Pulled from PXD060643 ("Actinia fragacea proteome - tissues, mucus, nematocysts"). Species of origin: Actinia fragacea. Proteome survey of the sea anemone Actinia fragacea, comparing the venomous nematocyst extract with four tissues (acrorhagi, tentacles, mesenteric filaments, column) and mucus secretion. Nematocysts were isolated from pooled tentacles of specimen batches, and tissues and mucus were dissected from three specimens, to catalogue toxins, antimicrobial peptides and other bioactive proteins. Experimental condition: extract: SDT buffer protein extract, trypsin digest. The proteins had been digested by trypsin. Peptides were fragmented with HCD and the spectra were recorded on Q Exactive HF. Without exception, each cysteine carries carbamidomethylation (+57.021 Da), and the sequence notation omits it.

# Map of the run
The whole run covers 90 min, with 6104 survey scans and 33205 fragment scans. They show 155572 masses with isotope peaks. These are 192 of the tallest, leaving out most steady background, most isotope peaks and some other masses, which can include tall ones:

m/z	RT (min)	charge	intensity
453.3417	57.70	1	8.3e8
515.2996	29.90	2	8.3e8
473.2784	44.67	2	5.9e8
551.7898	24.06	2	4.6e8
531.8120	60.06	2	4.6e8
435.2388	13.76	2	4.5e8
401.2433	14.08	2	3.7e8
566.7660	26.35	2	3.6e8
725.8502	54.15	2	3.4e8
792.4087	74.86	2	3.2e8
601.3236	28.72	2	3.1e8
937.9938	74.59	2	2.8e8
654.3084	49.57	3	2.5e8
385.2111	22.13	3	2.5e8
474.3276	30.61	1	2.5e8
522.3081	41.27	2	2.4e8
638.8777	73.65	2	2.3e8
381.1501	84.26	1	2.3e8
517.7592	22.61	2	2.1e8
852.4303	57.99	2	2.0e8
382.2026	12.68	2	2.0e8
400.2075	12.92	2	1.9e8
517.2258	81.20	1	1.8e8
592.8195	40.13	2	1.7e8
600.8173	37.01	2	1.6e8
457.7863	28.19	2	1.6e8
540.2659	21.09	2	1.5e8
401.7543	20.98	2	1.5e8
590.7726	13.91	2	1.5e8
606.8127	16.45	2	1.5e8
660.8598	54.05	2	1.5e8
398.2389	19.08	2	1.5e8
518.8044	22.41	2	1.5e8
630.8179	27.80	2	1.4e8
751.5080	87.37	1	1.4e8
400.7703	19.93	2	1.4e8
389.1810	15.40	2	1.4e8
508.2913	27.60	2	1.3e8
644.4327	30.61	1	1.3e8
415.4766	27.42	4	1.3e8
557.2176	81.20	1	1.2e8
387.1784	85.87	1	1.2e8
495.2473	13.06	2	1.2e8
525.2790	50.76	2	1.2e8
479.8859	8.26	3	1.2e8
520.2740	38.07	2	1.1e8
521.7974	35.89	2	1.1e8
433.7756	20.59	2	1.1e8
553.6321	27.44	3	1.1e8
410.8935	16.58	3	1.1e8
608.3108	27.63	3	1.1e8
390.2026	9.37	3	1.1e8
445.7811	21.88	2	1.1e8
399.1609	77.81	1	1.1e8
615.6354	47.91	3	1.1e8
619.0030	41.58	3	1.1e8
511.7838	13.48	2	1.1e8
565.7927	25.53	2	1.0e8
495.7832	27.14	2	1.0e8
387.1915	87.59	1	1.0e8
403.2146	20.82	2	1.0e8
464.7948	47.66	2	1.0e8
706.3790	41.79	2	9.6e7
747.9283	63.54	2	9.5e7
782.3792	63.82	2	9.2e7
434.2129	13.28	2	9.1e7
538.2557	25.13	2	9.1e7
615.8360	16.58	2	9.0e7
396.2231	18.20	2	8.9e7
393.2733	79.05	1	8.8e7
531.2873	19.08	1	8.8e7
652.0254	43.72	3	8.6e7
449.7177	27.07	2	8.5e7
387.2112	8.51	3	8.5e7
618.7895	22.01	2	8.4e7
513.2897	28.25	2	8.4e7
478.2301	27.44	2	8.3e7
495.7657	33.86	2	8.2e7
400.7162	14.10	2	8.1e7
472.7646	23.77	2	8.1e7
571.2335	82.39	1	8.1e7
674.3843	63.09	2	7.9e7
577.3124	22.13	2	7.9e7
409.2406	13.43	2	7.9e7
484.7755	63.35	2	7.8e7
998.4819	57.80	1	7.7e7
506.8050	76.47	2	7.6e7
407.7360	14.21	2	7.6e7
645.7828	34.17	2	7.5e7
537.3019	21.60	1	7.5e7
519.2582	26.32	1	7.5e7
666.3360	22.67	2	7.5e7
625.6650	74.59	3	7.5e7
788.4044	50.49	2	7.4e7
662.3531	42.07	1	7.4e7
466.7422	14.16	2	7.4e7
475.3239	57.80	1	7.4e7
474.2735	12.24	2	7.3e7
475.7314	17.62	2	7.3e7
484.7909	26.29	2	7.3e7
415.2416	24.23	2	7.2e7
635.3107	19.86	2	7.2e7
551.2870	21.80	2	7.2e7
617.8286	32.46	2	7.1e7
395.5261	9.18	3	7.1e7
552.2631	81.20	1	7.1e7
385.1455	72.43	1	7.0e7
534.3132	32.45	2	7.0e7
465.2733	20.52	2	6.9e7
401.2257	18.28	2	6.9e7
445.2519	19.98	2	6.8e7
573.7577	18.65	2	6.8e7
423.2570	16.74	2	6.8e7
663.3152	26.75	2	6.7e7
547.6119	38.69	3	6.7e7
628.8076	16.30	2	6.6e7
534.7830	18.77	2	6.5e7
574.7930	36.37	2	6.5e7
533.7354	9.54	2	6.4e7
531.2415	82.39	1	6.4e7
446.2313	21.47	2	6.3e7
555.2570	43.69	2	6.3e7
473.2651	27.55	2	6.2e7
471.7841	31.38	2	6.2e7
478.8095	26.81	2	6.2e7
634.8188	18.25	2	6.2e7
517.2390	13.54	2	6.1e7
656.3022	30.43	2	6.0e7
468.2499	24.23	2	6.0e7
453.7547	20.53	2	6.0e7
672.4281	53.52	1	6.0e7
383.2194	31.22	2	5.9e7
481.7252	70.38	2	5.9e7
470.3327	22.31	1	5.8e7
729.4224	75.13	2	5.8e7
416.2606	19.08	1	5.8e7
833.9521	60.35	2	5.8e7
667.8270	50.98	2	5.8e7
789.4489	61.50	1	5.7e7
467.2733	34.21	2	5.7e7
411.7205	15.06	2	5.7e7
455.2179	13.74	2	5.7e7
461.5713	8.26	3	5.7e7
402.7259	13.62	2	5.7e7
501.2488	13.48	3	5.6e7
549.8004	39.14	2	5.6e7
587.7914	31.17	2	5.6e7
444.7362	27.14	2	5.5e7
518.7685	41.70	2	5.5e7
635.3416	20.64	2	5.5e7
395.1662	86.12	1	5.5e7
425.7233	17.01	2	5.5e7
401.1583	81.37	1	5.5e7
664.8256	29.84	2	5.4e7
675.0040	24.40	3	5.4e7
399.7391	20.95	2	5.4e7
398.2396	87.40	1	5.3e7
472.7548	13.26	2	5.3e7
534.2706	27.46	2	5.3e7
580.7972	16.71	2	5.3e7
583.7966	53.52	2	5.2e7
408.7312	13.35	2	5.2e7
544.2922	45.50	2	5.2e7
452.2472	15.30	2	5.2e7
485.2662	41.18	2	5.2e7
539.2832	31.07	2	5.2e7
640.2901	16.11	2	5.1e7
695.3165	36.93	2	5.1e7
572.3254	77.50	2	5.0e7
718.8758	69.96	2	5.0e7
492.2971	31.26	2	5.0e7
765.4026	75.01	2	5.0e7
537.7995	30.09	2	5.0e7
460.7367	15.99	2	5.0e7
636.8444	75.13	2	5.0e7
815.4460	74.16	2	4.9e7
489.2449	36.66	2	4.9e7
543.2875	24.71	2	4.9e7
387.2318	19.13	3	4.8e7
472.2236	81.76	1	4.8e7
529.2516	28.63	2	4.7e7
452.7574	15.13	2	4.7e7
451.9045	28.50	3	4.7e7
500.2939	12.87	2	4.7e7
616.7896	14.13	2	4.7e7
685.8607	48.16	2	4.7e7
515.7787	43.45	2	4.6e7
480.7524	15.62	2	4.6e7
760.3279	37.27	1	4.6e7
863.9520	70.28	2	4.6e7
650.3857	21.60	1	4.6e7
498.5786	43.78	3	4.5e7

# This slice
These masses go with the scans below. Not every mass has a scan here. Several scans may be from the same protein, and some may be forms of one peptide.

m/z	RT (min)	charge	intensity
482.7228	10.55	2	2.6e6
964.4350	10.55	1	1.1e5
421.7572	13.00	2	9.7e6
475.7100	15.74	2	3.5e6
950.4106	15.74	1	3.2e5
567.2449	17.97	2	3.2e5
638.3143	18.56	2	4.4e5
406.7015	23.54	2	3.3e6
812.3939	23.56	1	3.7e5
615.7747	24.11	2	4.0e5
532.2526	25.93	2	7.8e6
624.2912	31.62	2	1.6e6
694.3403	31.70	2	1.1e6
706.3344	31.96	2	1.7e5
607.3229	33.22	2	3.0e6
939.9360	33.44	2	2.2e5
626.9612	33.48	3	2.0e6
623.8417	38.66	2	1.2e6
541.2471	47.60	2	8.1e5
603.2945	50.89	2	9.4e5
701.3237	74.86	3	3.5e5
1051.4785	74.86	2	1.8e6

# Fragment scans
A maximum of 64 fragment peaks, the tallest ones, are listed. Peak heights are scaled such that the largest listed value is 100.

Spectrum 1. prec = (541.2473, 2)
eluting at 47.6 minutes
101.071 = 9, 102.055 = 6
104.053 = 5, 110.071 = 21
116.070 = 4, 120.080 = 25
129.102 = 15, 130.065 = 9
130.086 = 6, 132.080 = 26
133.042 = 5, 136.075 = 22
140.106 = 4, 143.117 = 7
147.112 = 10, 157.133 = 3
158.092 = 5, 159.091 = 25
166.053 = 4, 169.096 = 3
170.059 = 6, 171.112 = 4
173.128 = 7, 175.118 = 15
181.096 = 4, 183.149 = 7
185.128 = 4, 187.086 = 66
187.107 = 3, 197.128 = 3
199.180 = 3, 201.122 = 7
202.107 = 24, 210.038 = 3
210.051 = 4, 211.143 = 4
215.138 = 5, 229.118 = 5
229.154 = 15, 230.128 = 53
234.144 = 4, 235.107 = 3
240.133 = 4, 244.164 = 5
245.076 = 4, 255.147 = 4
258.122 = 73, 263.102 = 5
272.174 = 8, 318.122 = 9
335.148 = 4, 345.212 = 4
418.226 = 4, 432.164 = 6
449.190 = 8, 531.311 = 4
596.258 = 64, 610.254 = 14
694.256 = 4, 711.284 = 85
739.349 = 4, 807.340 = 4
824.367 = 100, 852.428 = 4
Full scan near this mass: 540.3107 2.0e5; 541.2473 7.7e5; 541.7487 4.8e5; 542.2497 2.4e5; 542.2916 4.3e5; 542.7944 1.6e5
Proposed peptides:
  AWIDFNCR, confident, 99%
Matched peaks: {"175.118": "y1", "335.148": "y2", "449.190": "y3", "596.258": "y4", "711.284": "y5", "824.367": "y6", "258.122": "b2", "158.092": "y1-NH3", "318.122": "y2-NH3", "432.164": "y3-NH3", "694.256": "y5-NH3", "807.340": "y6-NH3", "230.128": "a2", "201.122": "int. ID-CO", "229.118": "int. ID", "235.107": "int. DF-CO", "263.102": "int. DF", "120.080": "imm. F", "133.042": "imm. C(cam)", "159.091": "imm. W"}

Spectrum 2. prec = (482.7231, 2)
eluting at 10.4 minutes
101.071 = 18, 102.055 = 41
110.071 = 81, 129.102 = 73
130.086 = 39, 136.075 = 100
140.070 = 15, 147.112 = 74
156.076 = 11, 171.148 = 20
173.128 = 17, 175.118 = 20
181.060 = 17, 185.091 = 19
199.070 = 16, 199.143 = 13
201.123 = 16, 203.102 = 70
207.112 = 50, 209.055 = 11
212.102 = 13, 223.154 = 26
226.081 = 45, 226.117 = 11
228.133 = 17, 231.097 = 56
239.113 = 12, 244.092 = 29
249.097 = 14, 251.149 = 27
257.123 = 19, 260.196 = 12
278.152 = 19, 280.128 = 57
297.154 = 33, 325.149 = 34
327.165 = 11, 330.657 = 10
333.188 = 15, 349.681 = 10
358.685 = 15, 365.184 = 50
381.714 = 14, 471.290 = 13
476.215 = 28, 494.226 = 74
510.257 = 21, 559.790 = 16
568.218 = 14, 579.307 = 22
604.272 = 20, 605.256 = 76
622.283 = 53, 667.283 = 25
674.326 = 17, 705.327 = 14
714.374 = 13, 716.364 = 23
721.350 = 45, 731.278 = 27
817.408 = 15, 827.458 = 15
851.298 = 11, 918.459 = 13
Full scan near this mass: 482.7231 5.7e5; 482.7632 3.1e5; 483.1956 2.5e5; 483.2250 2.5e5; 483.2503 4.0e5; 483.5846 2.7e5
Proposed peptides:
  ENVQESMK, confident, 99%
Matched peaks: {"147.112": "y1", "278.152": "y2", "365.184": "y3", "494.226": "y4", "622.283": "y5", "721.350": "y6", "244.092": "b2", "129.102": "y1-H2O", "130.086": "y1-NH3", "476.215": "y4-H2O", "604.272": "y5-H2O", "605.256": "y5-NH3", "226.081": "b2-H2O", "325.149": "b3-H2O", "102.055": "a1", "101.071": "imm. Q"}

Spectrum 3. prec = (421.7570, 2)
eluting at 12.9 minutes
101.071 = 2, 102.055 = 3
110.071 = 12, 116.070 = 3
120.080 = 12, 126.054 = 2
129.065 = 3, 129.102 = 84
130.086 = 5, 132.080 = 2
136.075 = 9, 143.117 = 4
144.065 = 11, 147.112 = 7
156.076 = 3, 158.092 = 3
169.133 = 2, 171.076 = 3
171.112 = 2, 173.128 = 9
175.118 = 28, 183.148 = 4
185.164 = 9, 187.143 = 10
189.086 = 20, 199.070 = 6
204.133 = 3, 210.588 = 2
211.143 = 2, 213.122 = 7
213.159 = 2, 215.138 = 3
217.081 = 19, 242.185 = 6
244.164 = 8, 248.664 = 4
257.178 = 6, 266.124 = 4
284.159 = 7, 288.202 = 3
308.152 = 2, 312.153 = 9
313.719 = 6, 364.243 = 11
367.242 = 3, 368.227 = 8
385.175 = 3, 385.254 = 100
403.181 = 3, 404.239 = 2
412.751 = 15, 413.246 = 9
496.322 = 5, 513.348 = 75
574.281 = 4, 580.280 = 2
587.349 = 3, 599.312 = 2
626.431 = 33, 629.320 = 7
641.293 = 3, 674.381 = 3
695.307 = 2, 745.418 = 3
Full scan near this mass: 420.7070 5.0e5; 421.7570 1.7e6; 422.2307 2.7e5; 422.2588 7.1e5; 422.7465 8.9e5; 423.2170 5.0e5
Proposed peptides:
  DTIKPIR, confident, 99%
Matched peaks: {"175.118": "y1", "288.202": "y2", "385.254": "y3", "513.348": "y4", "257.178": "y4++", "626.431": "y5", "313.719": "y5++", "364.243": "y6++", "217.081": "b2", "158.092": "y1-NH3", "367.242": "y3-H2O", "368.227": "y3-NH3", "496.322": "y4-NH3", "248.664": "y4-NH3++", "199.070": "b2-H2O", "312.153": "b3-H2O", "189.086": "a2", "412.751": "parent-H2O++", "413.246": "parent-NH3++", "183.148": "int. PI-CO", "187.143": "int. TI-CO", "211.143": "int. PI", "215.138": "int. TI", "242.185": "int. IK"}

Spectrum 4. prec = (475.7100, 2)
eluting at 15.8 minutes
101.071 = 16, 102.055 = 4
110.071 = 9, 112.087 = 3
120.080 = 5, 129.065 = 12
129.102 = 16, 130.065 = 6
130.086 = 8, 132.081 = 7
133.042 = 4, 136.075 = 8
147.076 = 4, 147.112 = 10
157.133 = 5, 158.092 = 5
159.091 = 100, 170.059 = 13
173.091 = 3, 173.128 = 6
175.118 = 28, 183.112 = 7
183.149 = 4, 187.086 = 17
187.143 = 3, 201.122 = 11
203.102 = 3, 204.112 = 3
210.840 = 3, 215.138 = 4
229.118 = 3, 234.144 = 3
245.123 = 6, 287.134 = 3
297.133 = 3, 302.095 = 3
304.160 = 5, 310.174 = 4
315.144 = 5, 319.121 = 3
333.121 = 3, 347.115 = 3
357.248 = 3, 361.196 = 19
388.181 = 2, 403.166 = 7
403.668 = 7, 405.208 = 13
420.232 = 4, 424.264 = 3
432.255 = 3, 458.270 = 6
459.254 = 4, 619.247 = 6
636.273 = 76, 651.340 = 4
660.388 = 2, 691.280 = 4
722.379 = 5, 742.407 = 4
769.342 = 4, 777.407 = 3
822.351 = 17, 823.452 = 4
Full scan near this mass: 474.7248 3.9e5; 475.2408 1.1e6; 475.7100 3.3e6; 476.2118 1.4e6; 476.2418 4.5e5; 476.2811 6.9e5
Proposed peptides:
  GAWCATER, confident, 98%
Matched peaks: {"175.118": "y1", "304.160": "y2", "405.208": "y3", "636.273": "y5", "822.351": "y6", "129.065": "b2", "315.144": "b3", "158.092": "y1-NH3", "287.134": "y2-NH3", "388.181": "y3-NH3", "619.247": "y5-NH3", "403.166": "y6-NH3++", "297.133": "b3-H2O", "101.071": "a2", "173.091": "int. AT", "319.121": "int. WC-CO", "333.121": "int. CAT", "347.115": "int. WC", "102.055": "imm. E", "112.087": "imm. R-NH3", "133.042": "imm. C(cam)", "159.091": "imm. W", "403.668": "y6-NH3++ M+1"}

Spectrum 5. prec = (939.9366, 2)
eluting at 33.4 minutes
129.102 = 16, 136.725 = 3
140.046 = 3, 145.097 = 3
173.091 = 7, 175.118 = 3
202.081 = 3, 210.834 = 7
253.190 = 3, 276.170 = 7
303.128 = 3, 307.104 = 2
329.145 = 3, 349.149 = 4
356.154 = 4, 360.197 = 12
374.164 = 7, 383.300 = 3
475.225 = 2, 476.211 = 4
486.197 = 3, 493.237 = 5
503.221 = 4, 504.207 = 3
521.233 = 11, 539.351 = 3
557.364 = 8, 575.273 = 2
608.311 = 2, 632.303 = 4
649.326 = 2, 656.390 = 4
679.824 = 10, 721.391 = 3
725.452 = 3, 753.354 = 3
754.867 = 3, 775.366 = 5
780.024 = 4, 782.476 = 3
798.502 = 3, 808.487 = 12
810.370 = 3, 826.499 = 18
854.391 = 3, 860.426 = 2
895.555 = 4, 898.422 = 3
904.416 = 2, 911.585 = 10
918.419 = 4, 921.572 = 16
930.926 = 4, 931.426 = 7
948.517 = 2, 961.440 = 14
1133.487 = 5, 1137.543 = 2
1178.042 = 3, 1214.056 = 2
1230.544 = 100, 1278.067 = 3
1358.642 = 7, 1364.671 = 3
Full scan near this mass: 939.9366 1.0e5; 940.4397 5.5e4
Proposed peptides:
  ATSNFKPGDWSAAADNAR, confident, 99%
Matched peaks: {"175.118": "y1", "360.197": "y3", "475.225": "y4", "775.366": "y8", "961.440": "y9", "1133.487": "y11", "1230.544": "y12", "1358.642": "y13", "679.824": "y13++", "753.354": "y14++", "810.370": "y15++", "904.416": "y17++", "173.091": "b2", "374.164": "b4", "521.233": "b5", "649.326": "b6", "918.419": "b9", "356.154": "b4-H2O", "503.221": "b5-H2O", "504.207": "b5-NH3", "632.303": "b6-NH3", "145.097": "a2", "493.237": "a5", "930.926": "parent-H2O++", "931.426": "parent-NH3++", "202.081": "int. SN", "276.170": "int. FK", "303.128": "int. TSN", "329.145": "int. AAAD", "349.149": "int. SNF"}

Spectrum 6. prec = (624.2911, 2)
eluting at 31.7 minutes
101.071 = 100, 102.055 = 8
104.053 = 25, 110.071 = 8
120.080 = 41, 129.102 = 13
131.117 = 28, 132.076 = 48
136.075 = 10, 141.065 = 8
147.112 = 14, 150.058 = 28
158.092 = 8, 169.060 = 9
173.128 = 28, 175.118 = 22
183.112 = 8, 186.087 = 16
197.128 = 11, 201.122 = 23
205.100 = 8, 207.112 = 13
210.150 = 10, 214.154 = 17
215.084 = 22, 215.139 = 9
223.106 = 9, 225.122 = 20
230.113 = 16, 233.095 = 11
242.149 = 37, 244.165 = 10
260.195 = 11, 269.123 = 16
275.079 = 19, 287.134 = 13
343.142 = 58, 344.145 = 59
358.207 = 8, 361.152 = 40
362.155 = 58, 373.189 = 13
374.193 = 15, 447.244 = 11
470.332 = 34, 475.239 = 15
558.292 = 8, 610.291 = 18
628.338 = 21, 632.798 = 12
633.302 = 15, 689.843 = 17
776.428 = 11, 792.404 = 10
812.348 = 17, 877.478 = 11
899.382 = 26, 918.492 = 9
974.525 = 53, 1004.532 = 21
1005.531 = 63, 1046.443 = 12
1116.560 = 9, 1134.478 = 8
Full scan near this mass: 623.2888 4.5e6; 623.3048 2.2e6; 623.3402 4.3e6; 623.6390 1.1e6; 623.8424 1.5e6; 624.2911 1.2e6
Proposed peptides:
  LSFSSDGTNYR with an M+1 precursor, probable, 85%
Matched peaks: {"175.118": "y1", "610.291": "y5", "812.348": "y7", "899.382": "y8", "1046.443": "y9", "201.122": "b2", "158.092": "y1-NH3", "183.112": "b2-H2O", "173.128": "a2", "120.080": "imm. F", "136.075": "imm. Y"}

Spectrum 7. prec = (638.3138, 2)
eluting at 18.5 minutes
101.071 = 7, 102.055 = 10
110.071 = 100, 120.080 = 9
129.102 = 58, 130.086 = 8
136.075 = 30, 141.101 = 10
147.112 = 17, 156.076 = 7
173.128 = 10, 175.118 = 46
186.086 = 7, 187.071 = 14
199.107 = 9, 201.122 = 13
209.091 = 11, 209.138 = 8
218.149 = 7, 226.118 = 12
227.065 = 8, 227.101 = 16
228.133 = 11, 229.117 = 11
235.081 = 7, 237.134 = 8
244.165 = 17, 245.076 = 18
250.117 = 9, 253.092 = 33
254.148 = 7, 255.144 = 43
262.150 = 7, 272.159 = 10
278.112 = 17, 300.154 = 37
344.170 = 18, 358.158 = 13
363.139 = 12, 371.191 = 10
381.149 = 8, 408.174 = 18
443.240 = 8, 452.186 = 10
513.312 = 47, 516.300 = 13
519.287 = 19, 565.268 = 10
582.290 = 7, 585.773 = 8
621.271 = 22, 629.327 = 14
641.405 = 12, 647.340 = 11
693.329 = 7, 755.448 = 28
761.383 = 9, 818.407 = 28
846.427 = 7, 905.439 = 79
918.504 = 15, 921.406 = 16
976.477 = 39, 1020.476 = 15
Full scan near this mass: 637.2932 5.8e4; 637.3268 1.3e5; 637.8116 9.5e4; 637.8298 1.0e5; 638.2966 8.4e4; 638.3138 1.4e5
Proposed peptides:
  ADLASGNQGSLSR, confident, 99%
Matched peaks: {"175.118": "y1", "262.150": "y2", "519.287": "y5", "647.340": "y6", "761.383": "y7", "818.407": "y8", "905.439": "y9", "976.477": "y10", "187.071": "b2", "300.154": "b3", "371.191": "b4", "272.159": "a3", "101.071": "imm. Q"}

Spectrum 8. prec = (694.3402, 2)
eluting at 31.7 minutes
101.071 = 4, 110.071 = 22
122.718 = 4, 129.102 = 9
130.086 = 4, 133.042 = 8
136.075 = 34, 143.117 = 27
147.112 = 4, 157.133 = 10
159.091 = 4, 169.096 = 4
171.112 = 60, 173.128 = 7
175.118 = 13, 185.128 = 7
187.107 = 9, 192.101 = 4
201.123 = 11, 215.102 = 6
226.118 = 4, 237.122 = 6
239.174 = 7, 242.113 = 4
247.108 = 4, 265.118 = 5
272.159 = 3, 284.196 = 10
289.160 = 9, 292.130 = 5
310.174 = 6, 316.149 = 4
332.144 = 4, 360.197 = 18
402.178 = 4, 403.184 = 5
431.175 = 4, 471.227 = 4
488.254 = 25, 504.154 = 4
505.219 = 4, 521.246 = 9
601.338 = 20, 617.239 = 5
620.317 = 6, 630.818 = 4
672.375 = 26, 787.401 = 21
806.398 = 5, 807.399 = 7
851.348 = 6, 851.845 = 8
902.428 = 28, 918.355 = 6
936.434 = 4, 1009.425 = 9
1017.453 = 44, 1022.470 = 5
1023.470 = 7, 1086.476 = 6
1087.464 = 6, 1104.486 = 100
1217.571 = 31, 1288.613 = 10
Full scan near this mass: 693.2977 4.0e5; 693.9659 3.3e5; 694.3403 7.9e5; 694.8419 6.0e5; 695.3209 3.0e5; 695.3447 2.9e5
Proposed peptides:
  VALSDDDALQANR, confident, 99%
Matched peaks: {"175.118": "y1", "289.160": "y2", "360.197": "y3", "488.254": "y4", "601.338": "y5", "672.375": "y6", "787.401": "y7", "902.428": "y8", "1017.453": "y9", "1104.486": "y10", "1217.571": "y11", "1288.613": "y12", "171.112": "b2", "284.196": "b3", "471.227": "y4-NH3", "1086.476": "y10-H2O", "1087.464": "y10-NH3", "143.117": "a2", "157.133": "int. AL-CO", "173.128": "int. LS-CO", "185.128": "int. AL", "201.123": "int. LS", "272.159": "int. ALS", "316.149": "int. LSD", "431.175": "int. LSDD", "101.071": "imm. Q"}

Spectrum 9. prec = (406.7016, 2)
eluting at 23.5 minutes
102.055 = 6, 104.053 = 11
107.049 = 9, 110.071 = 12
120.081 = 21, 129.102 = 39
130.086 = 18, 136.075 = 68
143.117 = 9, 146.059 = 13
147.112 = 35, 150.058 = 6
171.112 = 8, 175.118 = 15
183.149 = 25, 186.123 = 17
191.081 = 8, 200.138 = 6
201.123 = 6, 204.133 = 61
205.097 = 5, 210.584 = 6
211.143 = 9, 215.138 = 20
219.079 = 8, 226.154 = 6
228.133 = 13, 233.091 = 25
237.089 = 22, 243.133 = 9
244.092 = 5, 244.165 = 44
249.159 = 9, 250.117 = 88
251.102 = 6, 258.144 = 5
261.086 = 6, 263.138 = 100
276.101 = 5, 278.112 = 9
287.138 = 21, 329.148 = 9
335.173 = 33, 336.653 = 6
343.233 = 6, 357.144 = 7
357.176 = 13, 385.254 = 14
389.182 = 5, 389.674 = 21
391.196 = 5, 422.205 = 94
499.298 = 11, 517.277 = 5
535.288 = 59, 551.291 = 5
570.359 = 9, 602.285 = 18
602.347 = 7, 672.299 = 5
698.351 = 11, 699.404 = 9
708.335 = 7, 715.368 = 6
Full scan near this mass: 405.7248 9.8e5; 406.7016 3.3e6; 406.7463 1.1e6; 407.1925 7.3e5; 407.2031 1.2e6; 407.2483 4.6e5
Proposed peptides:
  NYLSMGK, confident, 99%
Matched peaks: {"147.112": "y1", "204.133": "y2", "335.173": "y3", "422.205": "y4", "535.288": "y5", "698.351": "y6", "278.112": "b2", "391.196": "b3", "129.102": "y1-H2O", "130.086": "y1-NH3", "186.123": "y2-H2O", "517.277": "y5-H2O", "261.086": "b2-NH3", "250.117": "a2", "201.123": "int. LS", "219.079": "int. SM", "276.101": "int. SMG", "389.182": "int. LSMG", "104.053": "imm. M", "136.075": "imm. Y"}

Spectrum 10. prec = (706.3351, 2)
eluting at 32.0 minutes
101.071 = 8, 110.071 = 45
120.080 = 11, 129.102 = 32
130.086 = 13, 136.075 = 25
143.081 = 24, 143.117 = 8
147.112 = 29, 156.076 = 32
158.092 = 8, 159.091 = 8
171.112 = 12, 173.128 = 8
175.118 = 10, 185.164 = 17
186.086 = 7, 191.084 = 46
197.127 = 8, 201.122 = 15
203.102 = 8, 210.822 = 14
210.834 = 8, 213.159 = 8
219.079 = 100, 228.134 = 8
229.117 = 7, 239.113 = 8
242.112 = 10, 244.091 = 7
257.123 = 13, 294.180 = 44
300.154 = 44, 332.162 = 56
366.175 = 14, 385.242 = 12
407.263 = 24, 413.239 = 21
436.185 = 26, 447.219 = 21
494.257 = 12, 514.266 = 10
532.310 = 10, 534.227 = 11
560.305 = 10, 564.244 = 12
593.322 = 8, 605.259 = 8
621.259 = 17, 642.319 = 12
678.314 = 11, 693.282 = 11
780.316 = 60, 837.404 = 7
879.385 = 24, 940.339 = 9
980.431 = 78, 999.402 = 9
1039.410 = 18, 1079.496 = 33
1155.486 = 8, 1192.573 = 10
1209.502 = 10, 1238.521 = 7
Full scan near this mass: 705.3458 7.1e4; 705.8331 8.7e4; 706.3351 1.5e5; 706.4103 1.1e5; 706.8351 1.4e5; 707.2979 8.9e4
Proposed peptides:
  SMLVTVSEQCEK with an M+1 precursor, confident, 99%
Matched peaks: {"147.112": "y1", "436.185": "y3", "564.244": "y4", "693.282": "y5", "780.316": "y6", "879.385": "y7", "980.431": "y8", "1079.496": "y9", "1192.573": "y10", "219.079": "b2", "332.162": "b3", "129.102": "y1-H2O", "130.086": "y1-NH3", "514.266": "b5-H2O", "191.084": "a2", "173.128": "int. VT-CO", "185.164": "int. LV-CO", "201.122": "int. VT", "213.159": "int. LV", "101.071": "imm. Q"}

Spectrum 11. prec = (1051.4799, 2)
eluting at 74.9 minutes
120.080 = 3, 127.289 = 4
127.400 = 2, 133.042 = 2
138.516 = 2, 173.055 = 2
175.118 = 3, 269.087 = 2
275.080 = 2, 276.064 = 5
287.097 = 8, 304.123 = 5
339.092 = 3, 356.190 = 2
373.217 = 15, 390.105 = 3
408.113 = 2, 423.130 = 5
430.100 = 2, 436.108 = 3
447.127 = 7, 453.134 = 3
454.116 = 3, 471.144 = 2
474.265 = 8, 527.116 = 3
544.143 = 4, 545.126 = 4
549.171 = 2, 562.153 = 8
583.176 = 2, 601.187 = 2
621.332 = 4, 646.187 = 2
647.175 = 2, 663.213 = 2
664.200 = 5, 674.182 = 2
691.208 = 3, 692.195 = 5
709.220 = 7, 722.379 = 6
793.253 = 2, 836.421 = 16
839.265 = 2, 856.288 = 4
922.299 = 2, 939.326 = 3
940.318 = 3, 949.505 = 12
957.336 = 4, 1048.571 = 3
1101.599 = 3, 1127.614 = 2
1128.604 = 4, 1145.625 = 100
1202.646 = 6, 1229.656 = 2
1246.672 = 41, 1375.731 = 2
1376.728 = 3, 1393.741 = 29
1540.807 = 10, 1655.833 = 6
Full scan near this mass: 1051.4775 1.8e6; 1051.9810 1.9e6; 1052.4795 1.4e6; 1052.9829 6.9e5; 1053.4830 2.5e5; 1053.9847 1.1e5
Proposed peptides:
  DGNCDFFTPVINTFTPTR, confident, 99%
Matched peaks: {"175.118": "y1", "373.217": "y3", "474.265": "y4", "621.332": "y5", "722.379": "y6", "836.421": "y7", "949.505": "y8", "1048.571": "y9", "1145.625": "y10", "1246.672": "y11", "1393.741": "y12", "1540.807": "y13", "1655.833": "y14", "173.055": "b2", "287.097": "b3", "447.127": "b4", "562.153": "b5", "709.220": "b6", "856.288": "b7", "957.336": "b8", "356.190": "y3-NH3", "1127.614": "y10-H2O", "1128.604": "y10-NH3", "1229.656": "y11-NH3", "1375.731": "y12-H2O", "269.087": "b3-H2O", "430.100": "b4-NH3", "544.143": "b5-H2O", "545.126": "b5-NH3", "691.208": "b6-H2O", "692.195": "b6-NH3", "839.265": "b7-NH3", "939.326": "b8-H2O", "940.318": "b8-NH3", "275.080": "int. NC", "276.064": "int. CD", "390.105": "int. NCD", "423.130": "int. CDF", "120.080": "imm. F", "133.042": "imm. C(cam)", "1376.728": "y12-H2O M+1"}

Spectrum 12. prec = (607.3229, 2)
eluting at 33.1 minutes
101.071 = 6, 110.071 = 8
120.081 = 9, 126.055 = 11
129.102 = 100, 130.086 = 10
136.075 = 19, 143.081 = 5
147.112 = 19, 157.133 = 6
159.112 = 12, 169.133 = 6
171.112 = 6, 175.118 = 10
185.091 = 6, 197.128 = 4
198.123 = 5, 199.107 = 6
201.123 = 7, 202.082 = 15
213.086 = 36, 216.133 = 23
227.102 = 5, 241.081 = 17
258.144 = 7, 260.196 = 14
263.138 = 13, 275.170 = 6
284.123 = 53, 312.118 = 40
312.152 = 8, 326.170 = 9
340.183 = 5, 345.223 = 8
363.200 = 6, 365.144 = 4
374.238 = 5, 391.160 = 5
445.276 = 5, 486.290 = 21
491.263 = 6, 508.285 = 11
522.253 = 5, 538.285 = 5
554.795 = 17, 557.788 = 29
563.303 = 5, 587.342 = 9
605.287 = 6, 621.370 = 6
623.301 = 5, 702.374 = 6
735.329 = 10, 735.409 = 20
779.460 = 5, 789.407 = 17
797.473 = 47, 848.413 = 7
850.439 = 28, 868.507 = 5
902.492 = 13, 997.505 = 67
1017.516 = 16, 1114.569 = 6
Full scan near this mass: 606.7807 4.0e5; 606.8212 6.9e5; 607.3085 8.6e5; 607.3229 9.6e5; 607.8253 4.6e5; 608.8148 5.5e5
Proposed peptides:
  VPDLSDAAAVQK, confident, 99%
Matched peaks: {"147.112": "y1", "275.170": "y2", "374.238": "y3", "445.276": "y4", "702.374": "y7", "789.407": "y8", "902.492": "y9", "1017.516": "y10", "1114.569": "y11", "557.788": "y11++", "197.128": "b2", "312.152": "b3", "129.102": "y1-H2O", "130.086": "y1-NH3", "258.144": "y2-NH3", "169.133": "a2", "101.071": "imm. Q"}

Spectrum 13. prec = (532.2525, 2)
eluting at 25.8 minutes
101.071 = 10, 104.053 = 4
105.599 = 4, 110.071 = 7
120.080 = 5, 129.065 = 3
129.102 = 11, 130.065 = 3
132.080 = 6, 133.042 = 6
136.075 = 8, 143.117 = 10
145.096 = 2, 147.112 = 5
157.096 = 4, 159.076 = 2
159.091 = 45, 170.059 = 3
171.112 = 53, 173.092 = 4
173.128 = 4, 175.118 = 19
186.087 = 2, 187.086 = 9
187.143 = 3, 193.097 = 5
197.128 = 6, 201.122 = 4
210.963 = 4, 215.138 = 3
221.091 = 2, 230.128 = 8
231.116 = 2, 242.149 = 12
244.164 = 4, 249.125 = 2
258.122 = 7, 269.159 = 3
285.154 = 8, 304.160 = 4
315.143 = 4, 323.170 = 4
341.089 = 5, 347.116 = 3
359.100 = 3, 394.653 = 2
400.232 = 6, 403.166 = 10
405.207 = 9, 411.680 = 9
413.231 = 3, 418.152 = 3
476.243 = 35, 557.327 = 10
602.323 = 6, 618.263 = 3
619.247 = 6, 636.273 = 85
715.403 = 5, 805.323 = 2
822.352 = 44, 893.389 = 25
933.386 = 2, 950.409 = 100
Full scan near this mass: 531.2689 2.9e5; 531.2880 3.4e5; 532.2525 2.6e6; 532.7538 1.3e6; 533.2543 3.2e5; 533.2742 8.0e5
Relative to scan 4, this peptide measures about 113.09 Da heavier. Recurring here: that scan's y1, y2, y3, y5 and y6. Moved by the same mass: scan 4's b2 to 242.149 (b3 here).
Proposed peptides:
  IGAWCATER, confident, 99%
Matched peaks: {"175.118": "y1", "304.160": "y2", "405.207": "y3", "476.243": "y4", "636.273": "y5", "822.352": "y6", "411.680": "y6++", "893.389": "y7", "950.409": "y8", "171.112": "b2", "242.149": "b3", "618.263": "y5-H2O", "619.247": "y5-NH3", "805.323": "y6-NH3", "403.166": "y6-NH3++", "933.386": "y8-NH3", "143.117": "a2", "101.071": "int. GA-CO", "129.065": "int. GA", "145.096": "int. AT-CO", "173.092": "int. AT", "230.128": "int. AW-CO", "258.122": "int. AW", "315.143": "int. GAW", "347.116": "int. WC", "418.152": "int. AWC", "133.042": "imm. C(cam)", "159.091": "imm. W"}

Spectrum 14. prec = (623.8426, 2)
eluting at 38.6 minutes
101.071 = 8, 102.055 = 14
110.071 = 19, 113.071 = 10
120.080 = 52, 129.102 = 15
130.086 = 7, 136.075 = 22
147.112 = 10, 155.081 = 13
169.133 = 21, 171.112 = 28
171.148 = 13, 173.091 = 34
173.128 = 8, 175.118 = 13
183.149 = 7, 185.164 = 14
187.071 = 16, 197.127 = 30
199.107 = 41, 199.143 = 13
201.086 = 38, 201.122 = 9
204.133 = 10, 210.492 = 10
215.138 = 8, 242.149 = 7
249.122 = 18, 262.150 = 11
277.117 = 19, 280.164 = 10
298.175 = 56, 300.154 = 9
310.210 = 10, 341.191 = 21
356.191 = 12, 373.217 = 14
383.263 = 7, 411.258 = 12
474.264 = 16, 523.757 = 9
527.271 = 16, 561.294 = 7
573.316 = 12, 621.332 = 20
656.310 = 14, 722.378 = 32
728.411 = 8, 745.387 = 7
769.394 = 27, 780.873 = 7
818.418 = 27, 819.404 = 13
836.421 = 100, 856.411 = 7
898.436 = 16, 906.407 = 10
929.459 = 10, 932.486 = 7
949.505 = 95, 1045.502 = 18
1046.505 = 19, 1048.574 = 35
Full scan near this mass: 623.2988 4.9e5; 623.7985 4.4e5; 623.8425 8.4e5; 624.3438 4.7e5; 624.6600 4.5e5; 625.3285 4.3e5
Compared with scan 11, this peptide measures about 855.27 Da lighter. Recurring here: that scan's y1, y3, y4, y5, y6, y7, y8 and y9.
Proposed peptides:
  TPVINTFTPTR, confident, 99%
Matched peaks: {"175.118": "y1", "373.217": "y3", "474.264": "y4", "621.332": "y5", "722.378": "y6", "836.421": "y7", "949.505": "y8", "1048.574": "y9", "573.316": "y10++", "199.107": "b2", "298.175": "b3", "411.258": "b4", "356.191": "y3-NH3", "818.418": "y7-H2O", "932.486": "y8-NH3", "280.164": "b3-H2O", "171.112": "a2", "383.263": "a4", "169.133": "int. PV-CO", "197.127": "int. PV", "249.122": "int. TF", "300.154": "int. TPT", "310.210": "int. PVI", "120.080": "imm. F"}

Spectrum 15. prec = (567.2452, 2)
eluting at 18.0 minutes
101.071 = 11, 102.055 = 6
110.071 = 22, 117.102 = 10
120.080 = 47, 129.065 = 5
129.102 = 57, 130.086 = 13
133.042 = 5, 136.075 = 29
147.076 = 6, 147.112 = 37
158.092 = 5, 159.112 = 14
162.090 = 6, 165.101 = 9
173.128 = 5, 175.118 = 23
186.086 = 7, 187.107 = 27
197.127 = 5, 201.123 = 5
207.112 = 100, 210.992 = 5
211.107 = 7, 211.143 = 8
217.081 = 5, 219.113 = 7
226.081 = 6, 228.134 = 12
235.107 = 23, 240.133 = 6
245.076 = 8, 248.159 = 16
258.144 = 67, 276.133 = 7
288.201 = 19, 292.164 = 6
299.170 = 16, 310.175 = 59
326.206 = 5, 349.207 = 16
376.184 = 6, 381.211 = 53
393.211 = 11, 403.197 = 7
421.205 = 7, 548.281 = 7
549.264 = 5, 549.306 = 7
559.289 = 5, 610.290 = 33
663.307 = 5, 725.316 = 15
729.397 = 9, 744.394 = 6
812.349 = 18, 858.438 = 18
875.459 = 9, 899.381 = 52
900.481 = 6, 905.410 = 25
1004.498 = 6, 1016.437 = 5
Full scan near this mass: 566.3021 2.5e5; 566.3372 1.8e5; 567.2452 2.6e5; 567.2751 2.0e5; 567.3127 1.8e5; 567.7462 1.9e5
Proposed peptides:
  SFSSDGTNYR, confident, 99%
Matched peaks: {"175.118": "y1", "610.290": "y5", "725.316": "y6", "812.349": "y7", "899.381": "y8", "235.107": "b2", "158.092": "y1-NH3", "207.112": "a2", "120.080": "imm. F", "136.075": "imm. Y"}

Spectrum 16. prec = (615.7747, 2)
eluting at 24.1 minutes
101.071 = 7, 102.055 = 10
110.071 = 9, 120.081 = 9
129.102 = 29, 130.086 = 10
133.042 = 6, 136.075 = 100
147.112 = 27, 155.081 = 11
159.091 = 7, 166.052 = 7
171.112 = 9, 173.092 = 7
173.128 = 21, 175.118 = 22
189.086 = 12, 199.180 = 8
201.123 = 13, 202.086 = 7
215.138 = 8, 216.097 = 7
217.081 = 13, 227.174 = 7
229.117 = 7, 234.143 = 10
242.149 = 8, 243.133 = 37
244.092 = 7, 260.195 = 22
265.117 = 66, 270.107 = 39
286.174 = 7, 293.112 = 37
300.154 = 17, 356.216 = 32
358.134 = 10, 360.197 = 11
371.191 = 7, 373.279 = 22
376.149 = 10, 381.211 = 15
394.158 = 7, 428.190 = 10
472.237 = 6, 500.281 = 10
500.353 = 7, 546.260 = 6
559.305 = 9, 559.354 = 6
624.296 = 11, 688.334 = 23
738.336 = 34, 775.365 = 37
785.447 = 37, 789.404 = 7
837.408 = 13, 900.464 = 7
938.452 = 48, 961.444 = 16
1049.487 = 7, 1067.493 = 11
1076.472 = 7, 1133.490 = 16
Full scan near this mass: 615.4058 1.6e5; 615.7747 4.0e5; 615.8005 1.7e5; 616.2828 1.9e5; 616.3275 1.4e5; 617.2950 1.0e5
Compared with scan 5, the neutral mass is about 648.32 Da lighter. Recurring here: that scan's y1, y3, y8, y9 and y11.
Proposed peptides:
  PGDWSAAADNAR, confident, 99%
Matched peaks: {"175.118": "y1", "360.197": "y3", "546.260": "y5", "688.334": "y7", "775.365": "y8", "961.444": "y9", "1076.472": "y10", "1133.490": "y11", "155.081": "b2", "270.107": "b3", "159.091": "imm. W"}

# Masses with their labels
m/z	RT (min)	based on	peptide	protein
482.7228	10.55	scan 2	ENVQESMK	Metalloendopeptidase (A0A6P8IRY5)
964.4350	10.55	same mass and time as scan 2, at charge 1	ENVQESMK	Metalloendopeptidase (A0A6P8IRY5)
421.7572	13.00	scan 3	DTIKPIR	Metalloendopeptidase (A0A6P8IRY5)
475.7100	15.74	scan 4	GAWCATER	Metalloendopeptidase (A0A6P8IRY5)
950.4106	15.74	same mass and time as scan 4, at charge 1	GAWCATER	Metalloendopeptidase (A0A6P8IRY5)
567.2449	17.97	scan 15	SFSSDGTNYR	Metalloendopeptidase (A0A6P8IRY5)
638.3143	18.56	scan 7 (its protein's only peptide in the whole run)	ADLASGNQGSLSR	Translin-associated factor X-interacting protein 1-like (A0A6P8I067) (rests on one peptide)
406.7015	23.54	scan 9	NYLSMGK	Metalloendopeptidase (A0A6P8IRY5)
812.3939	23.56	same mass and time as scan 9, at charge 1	NYLSMGK	Metalloendopeptidase (A0A6P8IRY5)
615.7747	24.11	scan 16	PGDWSAAADNAR	Metalloendopeptidase (A0A6P8IRY5)
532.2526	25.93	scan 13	IGAWCATER	Metalloendopeptidase (A0A6P8IRY5)
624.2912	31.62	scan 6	LSFSSDGTNYR with an M+1 precursor	Metalloendopeptidase (A0A6P8IRY5)
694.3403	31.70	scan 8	VALSDDDALQANR	Metalloendopeptidase (A0A6P8IRY5)
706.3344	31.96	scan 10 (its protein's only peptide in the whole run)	SMLVTVSEQCEK with an M+1 precursor	Translin-associated factor X-interacting protein 1-like (A0A6P8I067) (rests on one peptide)
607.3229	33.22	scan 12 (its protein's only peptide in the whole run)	VPDLSDAAAVQK	Mitochondrial import receptor subunit TOM20 homolog (A0A6P8HEL8) (rests on one peptide)
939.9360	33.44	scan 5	ATSNFKPGDWSAAADNAR	Metalloendopeptidase (A0A6P8IRY5)
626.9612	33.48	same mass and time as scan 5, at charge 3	ATSNFKPGDWSAAADNAR	Metalloendopeptidase (A0A6P8IRY5)
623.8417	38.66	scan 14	TPVINTFTPTR	Metalloendopeptidase (A0A6P8IRY5)
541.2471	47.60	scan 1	AWIDFNCR	Metalloendopeptidase (A0A6P8IRY5)
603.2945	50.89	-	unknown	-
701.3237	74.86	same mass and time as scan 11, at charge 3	DGNCDFFTPVINTFTPTR	Metalloendopeptidase (A0A6P8IRY5)
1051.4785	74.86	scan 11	DGNCDFFTPVINTFTPTR	Metalloendopeptidase (A0A6P8IRY5)

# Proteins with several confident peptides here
- Scans 1, 2, 3, 4, 5, 6, 8, 9, 11, 13, 14, 15 and 16: 13 peptides of Metalloendopeptidase (LOC116303691, A0A6P8IRY5, Actinia tenebrosa). These scans cover residues 143-149, 185-192, 230-236, 245-257, 408-415, 454-471, 483-491, 526-536 and 548-565 of its 590 residues.
- Scans 7 and 10: 2 peptides of Translin-associated factor X-interacting protein 1-like (LOC116297821, A0A6P8I067, Actinia tenebrosa). These scans cover residues 173-184 and 555-567 of its 711 residues.